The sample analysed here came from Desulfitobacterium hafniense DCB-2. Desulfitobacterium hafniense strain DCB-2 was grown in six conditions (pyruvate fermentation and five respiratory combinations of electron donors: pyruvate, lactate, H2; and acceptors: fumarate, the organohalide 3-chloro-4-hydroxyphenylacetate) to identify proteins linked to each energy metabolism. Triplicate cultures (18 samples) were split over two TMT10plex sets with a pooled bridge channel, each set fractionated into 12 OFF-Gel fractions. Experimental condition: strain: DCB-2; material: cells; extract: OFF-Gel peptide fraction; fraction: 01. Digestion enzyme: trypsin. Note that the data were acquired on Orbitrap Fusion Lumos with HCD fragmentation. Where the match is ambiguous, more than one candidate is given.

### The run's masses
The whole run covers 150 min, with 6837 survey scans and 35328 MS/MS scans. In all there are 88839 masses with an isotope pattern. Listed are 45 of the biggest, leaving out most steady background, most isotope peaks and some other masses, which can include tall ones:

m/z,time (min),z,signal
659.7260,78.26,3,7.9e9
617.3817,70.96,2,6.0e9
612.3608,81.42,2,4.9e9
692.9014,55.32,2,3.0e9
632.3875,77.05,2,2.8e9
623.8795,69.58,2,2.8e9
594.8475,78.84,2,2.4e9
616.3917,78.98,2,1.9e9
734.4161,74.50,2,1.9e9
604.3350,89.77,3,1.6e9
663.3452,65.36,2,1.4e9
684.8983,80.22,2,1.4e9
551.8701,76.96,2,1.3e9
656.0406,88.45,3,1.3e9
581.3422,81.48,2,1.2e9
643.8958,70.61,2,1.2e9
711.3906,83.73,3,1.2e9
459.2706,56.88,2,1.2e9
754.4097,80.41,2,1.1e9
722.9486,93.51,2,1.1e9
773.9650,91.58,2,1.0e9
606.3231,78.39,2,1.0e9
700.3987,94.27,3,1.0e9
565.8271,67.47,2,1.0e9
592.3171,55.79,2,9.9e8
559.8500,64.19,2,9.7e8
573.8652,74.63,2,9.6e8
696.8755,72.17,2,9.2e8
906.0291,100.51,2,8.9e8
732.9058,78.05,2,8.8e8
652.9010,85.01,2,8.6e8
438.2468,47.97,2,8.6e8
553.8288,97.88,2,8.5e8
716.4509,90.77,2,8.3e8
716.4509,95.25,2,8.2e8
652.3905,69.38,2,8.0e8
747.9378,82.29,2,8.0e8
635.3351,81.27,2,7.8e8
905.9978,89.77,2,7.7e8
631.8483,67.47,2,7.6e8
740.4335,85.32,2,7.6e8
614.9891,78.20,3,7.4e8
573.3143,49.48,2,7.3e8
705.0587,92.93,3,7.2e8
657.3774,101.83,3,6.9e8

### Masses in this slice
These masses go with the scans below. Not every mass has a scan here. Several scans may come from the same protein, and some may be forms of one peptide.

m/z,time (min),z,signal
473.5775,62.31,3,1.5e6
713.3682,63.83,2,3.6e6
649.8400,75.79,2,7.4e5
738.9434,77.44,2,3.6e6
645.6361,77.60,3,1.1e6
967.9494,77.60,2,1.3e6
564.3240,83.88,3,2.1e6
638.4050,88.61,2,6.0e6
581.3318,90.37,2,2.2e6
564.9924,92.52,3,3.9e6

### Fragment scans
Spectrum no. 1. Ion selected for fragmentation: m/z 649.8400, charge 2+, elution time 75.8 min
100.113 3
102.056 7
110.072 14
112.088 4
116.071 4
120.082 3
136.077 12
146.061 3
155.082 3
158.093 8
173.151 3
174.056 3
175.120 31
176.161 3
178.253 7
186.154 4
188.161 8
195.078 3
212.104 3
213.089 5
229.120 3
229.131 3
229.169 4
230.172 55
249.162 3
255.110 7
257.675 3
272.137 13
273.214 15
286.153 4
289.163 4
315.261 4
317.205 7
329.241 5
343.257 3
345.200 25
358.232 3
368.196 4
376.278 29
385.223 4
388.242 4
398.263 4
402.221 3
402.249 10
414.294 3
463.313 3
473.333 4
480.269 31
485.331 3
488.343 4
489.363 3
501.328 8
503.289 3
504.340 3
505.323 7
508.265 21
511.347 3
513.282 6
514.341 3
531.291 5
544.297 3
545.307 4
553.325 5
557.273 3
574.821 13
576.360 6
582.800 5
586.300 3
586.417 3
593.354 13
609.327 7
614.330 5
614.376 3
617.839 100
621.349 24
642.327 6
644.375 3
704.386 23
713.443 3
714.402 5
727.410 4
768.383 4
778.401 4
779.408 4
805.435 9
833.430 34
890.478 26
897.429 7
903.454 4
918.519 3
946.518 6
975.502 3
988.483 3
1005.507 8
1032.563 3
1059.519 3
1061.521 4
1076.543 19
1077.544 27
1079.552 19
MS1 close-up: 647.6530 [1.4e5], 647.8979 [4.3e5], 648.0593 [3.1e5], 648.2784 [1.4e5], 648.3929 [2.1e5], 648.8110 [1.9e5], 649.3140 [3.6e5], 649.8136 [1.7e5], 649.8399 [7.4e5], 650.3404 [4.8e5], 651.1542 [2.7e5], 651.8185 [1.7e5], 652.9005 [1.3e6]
Proposed sequence: (tmt)-DYLM(ox)EINR
P(correct): 99%
Other contenders: nothing close
Source protein: DNA polymerase III PolC-type (polC, B8FYI4)
Fragment ions: 102.056 immonium E, 112.088 immonium R-17, 136.077 immonium Y, 158.093 y1-17, 175.120 y1, 230.172 tag ion, 272.137 y2-17, 289.163 y2, 317.205 a1, 345.200 b1, 385.223 y3-17, 402.249 y3, 480.269 a2, 508.265 b2, 513.282 y4-18, 531.291 y4, 593.354 a3, 614.330 y5-64, 617.839 parent-64^2+, 621.349 b3, 704.386 b4-64, 727.410 y6-64, 768.383 b4, 833.430 b5-64, 890.478 y7-64, 897.429 b5, 946.518 b6-64

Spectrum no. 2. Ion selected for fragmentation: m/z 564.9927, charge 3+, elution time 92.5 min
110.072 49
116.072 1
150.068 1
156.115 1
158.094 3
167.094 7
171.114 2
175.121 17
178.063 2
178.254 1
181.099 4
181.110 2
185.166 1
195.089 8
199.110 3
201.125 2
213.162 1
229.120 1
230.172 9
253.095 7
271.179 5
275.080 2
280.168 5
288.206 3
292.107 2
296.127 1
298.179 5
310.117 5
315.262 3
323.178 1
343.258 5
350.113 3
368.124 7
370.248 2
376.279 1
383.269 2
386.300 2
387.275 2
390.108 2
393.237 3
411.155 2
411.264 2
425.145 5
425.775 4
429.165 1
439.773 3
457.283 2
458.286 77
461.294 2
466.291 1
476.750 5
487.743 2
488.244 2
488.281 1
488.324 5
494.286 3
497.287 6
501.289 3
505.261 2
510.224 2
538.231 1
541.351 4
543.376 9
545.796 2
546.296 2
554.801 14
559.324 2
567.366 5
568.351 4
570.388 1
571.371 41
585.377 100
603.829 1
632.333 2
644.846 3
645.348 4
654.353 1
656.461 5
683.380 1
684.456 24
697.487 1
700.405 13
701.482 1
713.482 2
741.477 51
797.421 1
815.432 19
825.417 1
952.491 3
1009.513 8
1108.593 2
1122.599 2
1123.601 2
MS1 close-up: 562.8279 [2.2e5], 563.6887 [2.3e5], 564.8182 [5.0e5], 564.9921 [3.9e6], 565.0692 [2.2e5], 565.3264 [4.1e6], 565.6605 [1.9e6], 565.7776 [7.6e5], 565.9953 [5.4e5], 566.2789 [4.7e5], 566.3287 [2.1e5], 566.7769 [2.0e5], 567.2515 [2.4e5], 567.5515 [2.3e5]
Proposed sequence: (tmt)-LDILGHDDPTVIR
P(correct): 99%
Other contenders: nothing close
Source protein: DNA polymerase III PolC-type (polC, B8FYI4)
Fragment ions: 110.072 immonium H, 158.094 y1-17, 167.094 GH-28 internal, 171.114 LG internal, 175.121 y1, 181.099 PT-18 internal, 185.166 VI-28 internal, 195.089 GH internal, 199.110 PT internal, 201.125 TV internal, 213.162 VI internal, 229.120 DI internal, 230.172 tag ion, 253.095 HD internal, 271.179 y2-17, 280.168 PTV-18 internal, 288.206 y2, 298.179 PTV internal, 310.117 GHD internal, 315.262 a1, 343.258 b1, 368.124 HDD internal, 370.248 y3-17, 387.275 y3, 411.264 PTVI internal, 425.145 GHDD internal, 429.165 DDPT internal, 439.773 b6^2+, 458.286 b2, 476.750 y8^2+, 488.281 b7-18^2+, 488.324 y4, 497.287 b7^2+, 505.261 y9^2+, 543.376 a3, 545.796 b8-18^2+, 546.296 b8-18^2+ 13C, 554.801 b8^2+, 567.366 y5-18, 568.351 y5-17, 571.371 b3, 585.377 y5, 644.846 b10-18^2+, 645.348 b10-18^2+ 13C, 656.461 a4, 683.380 y6-17, 684.456 b4, 700.405 y6, 713.482 a5, 741.477 b5, 797.421 y7-18, 815.432 y7, 952.491 y8, 1009.513 y9, 1108.593 b8, 1122.599 y10, 1123.601 y10 13C

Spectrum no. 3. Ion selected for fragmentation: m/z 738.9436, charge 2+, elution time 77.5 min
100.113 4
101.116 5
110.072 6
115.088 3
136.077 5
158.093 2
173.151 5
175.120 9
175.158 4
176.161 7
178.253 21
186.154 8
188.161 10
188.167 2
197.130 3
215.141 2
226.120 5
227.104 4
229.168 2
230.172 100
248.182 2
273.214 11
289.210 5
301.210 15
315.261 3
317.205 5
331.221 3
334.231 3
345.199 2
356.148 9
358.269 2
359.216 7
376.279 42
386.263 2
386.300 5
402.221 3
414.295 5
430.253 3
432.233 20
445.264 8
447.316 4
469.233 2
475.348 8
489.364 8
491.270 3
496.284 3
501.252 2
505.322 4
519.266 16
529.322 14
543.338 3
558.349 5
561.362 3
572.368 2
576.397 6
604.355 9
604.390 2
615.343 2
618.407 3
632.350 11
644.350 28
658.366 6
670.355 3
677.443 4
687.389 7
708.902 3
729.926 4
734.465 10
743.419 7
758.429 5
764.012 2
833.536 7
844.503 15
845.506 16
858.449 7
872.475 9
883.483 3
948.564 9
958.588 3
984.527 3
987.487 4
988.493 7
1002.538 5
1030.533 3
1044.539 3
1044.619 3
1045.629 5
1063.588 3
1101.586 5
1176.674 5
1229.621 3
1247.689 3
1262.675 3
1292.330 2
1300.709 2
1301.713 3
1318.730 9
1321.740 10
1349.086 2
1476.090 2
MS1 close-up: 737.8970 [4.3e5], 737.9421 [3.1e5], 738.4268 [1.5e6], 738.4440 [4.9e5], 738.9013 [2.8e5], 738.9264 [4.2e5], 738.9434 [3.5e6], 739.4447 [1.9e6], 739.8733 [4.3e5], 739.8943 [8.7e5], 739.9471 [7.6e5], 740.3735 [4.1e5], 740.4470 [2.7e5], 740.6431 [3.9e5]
Proposed sequence: (tmt)-ALDDVGTTVK(tmt)
P(correct): 99%
Other contenders: nothing close
Source protein: DNA polymerase III PolC-type (polC, B8FYI4)
Fragment ions: 230.172 tag ion, 273.214 a1, 301.210 b1, 358.269 y1-18, 376.279 y1, 386.300 a2, 414.295 b2, 475.348 y2, 529.322 b3, 576.397 y3, 644.350 b4, 677.443 y4, 734.465 y5, 743.419 b5, 833.536 y6, 883.483 b7-18, 948.564 y7, 984.527 b8-18, 1002.538 b8, 1063.588 y8, 1176.674 y9

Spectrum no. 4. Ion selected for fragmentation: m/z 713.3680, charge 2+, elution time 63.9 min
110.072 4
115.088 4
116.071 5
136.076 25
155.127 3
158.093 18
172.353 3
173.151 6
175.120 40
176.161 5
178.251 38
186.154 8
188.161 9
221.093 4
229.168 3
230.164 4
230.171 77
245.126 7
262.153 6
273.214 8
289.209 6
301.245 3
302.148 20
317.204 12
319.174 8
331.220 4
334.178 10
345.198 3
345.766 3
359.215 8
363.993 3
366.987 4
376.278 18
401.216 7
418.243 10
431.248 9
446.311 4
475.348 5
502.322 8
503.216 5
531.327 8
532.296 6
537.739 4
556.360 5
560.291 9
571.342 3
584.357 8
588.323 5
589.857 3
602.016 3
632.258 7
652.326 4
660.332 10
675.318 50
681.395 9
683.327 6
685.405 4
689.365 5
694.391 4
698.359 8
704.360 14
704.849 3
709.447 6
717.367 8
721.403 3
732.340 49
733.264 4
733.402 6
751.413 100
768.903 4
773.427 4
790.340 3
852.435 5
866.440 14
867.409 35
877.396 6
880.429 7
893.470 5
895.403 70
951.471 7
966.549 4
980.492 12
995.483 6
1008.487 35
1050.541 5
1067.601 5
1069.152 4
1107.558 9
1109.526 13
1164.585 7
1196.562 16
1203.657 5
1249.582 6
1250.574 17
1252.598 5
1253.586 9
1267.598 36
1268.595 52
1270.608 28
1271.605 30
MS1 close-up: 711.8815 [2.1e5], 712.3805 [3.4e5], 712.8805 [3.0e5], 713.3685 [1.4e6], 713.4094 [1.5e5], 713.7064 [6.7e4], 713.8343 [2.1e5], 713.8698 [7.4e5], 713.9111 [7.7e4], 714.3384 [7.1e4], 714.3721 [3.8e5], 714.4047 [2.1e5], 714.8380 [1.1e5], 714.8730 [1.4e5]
Proposed sequence: (tmt)-SNEDGYLVGSR
P(correct): 99%
Other contenders: nothing close
Source protein: DNA polymerase III PolC-type (polC, B8FYI4)
Fragment ions: 136.076 immonium Y, 158.093 y1-17, 175.120 y1, 221.093 GY internal, 230.171 tag ion, 245.126 y2-17, 262.153 y2, 289.209 a1, 302.148 y3-17, 317.204 b1, 319.174 y3, 334.178 GYL internal, 401.216 y4-17, 418.243 y4, 431.248 b2, 531.327 y5, 532.296 a3, 560.291 b3, 675.318 b4, 694.391 y6, 704.360 parent-18^2+, 704.849 parent-17^2+, 732.340 b5, 733.402 y7-18, 751.413 y7, 866.440 y8, 867.409 a6, 877.396 b6-18, 895.403 b6, 980.492 a7, 995.483 y9, 1008.487 b7, 1107.558 b8, 1109.526 y10, 1164.585 b9
Probably co-isolated: (tmt)-ETQEYAVK(tmt) (2+, m/z 713.41): 376.278 y1, 475.348 y2, 588.323 b3, 709.447 y4, 717.367 b4, 880.429 b5, 951.471 b6, 966.549 y6, 1050.541 b7, 1067.601 y7

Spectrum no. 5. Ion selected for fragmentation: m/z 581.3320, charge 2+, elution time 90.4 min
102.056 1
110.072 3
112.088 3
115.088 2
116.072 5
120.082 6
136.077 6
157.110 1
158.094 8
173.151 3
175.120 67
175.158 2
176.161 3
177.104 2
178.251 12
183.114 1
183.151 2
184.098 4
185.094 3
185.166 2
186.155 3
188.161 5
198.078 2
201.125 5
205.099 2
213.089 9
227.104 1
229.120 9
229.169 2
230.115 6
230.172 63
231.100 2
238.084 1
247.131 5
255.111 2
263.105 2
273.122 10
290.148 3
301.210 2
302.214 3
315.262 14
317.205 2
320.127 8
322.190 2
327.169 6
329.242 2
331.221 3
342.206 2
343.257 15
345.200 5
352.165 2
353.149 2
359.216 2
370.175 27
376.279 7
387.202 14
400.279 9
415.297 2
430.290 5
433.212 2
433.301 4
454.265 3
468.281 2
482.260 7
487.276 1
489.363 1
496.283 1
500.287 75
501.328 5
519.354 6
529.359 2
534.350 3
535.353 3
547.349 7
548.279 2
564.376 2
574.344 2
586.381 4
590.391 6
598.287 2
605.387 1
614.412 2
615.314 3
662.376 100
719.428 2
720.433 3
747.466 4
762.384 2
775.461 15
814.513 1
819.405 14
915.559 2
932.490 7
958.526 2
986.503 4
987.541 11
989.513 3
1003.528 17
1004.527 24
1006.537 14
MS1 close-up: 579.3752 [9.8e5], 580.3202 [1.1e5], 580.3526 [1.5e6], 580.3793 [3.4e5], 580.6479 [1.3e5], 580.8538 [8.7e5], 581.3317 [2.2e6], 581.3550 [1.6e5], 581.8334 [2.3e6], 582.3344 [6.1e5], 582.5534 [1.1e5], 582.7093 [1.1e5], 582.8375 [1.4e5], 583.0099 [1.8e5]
Proposed sequence: (tmt)-IGFDLPDR
P(correct): 99%
Other contenders: nothing close
Source protein: DNA polymerase III PolC-type (polC, B8FYI4)
Fragment ions: 112.088 immonium R-17, 120.082 immonium F, 157.110 y1-18, 158.094 y1-17, 175.120 y1, 177.104 GF-28 internal, 185.094 PD-28 internal, 201.125 DL-28 internal, 205.099 GF internal, 213.089 PD internal, 229.120 DL internal, 230.172 tag ion, 263.105 FD internal, 273.122 y2-17, 290.148 y2, 315.262 a1, 320.127 GFD internal, 343.257 b1, 370.175 y3-17, 387.202 y3, 400.279 b2, 433.212 GFDL internal, 500.287 y4, 519.354 a3, 547.349 b3, 598.287 y5-17, 615.314 y5, 662.376 b4, 747.466 a5, 762.384 y6, 775.461 b5, 819.405 y7, 987.541 b7

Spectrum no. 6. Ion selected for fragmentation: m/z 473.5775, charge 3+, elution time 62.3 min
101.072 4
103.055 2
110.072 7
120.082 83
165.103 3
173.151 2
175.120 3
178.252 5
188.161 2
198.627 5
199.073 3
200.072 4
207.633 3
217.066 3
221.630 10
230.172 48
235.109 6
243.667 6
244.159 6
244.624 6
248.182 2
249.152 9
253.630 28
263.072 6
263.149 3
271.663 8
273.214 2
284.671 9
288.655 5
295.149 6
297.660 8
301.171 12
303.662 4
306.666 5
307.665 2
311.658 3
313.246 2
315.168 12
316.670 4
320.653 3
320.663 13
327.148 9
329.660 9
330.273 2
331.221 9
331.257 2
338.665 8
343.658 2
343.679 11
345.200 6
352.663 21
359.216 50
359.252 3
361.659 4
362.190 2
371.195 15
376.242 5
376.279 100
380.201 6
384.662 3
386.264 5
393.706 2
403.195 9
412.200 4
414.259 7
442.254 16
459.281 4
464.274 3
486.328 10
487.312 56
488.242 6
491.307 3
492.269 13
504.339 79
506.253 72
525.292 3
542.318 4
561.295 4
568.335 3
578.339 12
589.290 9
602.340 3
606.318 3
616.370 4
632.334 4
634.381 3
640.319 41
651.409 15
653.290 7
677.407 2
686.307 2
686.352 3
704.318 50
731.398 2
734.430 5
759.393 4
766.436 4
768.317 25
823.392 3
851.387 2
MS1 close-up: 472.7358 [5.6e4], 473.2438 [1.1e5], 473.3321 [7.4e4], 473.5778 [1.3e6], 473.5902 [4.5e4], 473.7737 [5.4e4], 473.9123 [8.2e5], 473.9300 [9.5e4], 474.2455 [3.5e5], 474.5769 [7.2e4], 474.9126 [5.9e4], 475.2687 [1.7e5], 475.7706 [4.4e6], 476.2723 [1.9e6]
Proposed sequence: no reliable match

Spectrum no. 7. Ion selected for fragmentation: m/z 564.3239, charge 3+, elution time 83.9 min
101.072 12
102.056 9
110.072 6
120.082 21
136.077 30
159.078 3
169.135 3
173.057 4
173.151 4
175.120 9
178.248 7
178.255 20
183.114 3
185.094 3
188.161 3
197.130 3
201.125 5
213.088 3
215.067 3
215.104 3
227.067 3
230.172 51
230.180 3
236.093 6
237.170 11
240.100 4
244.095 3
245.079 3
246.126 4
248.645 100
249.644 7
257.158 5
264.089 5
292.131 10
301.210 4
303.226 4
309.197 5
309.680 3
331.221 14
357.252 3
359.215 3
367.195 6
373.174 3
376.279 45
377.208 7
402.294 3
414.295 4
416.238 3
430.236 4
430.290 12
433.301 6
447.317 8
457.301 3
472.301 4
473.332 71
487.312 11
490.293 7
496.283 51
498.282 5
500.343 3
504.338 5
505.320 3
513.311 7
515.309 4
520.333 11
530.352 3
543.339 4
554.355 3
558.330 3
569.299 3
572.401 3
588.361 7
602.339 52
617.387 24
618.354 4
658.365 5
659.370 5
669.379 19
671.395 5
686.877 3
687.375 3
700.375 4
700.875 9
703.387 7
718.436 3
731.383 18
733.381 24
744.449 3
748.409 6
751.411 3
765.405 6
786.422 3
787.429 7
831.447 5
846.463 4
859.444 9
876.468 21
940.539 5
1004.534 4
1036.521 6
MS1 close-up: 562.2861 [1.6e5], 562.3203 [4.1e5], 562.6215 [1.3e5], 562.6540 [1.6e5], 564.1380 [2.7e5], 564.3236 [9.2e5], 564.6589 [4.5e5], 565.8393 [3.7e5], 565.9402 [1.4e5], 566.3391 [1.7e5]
Proposed sequence: (tmt)-M(ox)LQDITGVDPK(tmt)
P(correct): 99%
Other contenders: nothing close
Source protein: DNA polymerase III PolC-type (polC, B8FYI4)
Fragment ions: 101.072 immonium Q, 230.172 tag ion, 237.170 y2^2+, 376.279 y1, 377.208 b1, 473.332 y2, 490.293 b2, 554.355 b3-64, 588.361 y3, 618.354 b3, 669.379 b4-64, 733.381 b4, 744.449 y5, 846.463 b5, 940.539 b7-64, 1004.534 b7

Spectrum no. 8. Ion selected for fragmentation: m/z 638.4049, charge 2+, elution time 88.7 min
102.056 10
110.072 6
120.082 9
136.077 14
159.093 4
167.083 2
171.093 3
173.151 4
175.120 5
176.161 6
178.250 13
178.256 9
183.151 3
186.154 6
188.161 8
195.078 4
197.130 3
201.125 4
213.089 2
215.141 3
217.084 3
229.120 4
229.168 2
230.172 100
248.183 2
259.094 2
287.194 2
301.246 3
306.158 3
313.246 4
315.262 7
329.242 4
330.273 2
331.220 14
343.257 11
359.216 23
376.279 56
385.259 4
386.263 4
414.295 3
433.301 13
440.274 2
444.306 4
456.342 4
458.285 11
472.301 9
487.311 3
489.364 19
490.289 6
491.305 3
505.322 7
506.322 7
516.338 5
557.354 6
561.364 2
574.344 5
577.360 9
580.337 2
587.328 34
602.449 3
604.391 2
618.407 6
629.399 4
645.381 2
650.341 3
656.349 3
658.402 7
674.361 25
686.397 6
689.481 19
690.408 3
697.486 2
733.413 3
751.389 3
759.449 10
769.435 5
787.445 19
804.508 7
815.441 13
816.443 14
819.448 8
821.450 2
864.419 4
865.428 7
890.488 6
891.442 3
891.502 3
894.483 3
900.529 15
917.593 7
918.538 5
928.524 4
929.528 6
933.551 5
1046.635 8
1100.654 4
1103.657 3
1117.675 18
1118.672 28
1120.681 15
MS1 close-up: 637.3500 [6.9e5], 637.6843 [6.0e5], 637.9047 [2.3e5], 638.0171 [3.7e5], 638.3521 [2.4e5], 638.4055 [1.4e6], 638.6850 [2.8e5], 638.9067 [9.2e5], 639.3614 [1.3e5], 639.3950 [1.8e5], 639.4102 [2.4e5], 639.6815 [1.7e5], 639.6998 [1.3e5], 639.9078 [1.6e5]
Proposed sequence: (tmt)-ELDSIIK(tmt)
P(correct): 99%
Other contenders: nothing close
Source protein: DNA polymerase III PolC-type (polC, B8FYI4)
Fragment ions: 102.056 immonium E, 230.172 tag ion, 331.220 a1, 359.216 b1, 376.279 y1, 444.306 a2, 472.301 b2, 489.364 y2, 587.328 b3, 602.449 y3, 629.399 parent-18^2+, 656.349 b4-18, 674.361 b4, 689.481 y4, 759.449 a5, 769.435 b5-18, 787.445 b5, 804.508 y5, 900.529 b6, 917.593 y6

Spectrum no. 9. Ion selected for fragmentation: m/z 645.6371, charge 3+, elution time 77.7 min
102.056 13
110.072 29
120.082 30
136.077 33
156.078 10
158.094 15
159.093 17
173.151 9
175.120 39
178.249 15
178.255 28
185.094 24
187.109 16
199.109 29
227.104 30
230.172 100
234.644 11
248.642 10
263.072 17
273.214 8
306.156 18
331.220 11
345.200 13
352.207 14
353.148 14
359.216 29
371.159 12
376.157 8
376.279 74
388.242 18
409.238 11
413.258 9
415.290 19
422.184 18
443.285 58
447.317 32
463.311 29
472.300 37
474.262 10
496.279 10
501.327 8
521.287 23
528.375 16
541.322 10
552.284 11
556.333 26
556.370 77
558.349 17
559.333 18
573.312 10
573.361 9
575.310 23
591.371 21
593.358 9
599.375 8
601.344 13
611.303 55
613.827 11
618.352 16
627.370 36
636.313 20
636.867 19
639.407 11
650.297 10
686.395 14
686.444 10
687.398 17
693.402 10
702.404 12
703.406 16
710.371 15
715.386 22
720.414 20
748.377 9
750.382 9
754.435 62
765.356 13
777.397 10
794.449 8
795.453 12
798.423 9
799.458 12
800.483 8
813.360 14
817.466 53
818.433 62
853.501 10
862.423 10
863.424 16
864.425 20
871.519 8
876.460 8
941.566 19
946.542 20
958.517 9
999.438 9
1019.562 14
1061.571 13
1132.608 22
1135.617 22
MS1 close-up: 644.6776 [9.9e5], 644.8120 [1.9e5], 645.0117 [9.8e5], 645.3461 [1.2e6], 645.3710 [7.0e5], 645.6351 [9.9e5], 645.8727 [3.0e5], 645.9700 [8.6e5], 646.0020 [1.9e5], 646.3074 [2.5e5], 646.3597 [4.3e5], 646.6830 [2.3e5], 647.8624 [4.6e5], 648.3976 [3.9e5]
Proposed sequence: (tmt)-EHDVPEWYIDSC(cam)R
P(correct): 90%
Other contenders: nothing close
Source protein: DNA polymerase III PolC-type (polC, B8FYI4)
Fragment ions: 102.056 immonium E, 110.072 immonium H, 136.077 immonium Y, 158.094 y1-17, 159.093 immonium W, 175.120 y1, 230.172 tag ion, 248.642 b2^2+, 306.156 b3^2+, 331.220 a1, 359.216 b1, 422.184 y3, 496.279 b2, 611.303 b3, 650.297 y5, 710.371 b4, 813.360 y6, 999.438 y7

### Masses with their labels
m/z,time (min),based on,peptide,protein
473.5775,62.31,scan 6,unknown,-
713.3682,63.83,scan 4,(tmt)-SNEDGYLVGSR,polC
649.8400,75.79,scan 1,(tmt)-DYLM(ox)EINR,polC
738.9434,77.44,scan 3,(tmt)-ALDDVGTTVK(tmt),polC
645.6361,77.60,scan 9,(tmt)-EHDVPEWYIDSC(cam)R,polC
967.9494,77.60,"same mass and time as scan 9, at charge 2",(tmt)-EHDVPEWYIDSC(cam)R,polC
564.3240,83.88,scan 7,(tmt)-M(ox)LQDITGVDPK(tmt),polC
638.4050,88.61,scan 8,(tmt)-ELDSIIK(tmt),polC
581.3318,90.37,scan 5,(tmt)-IGFDLPDR,polC
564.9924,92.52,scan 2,(tmt)-LDILGHDDPTVIR,polC

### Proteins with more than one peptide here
- Scans 1, 2, 3, 4, 5, 7, 8 and 9: 8 peptides of DNA polymerase III PolC-type (polC, B8FYI4). These scans cover residues 568-577, 717-724, 856-862, 879-889, 930-937, 1092-1115 and 1252-1264 of its 1447 residues.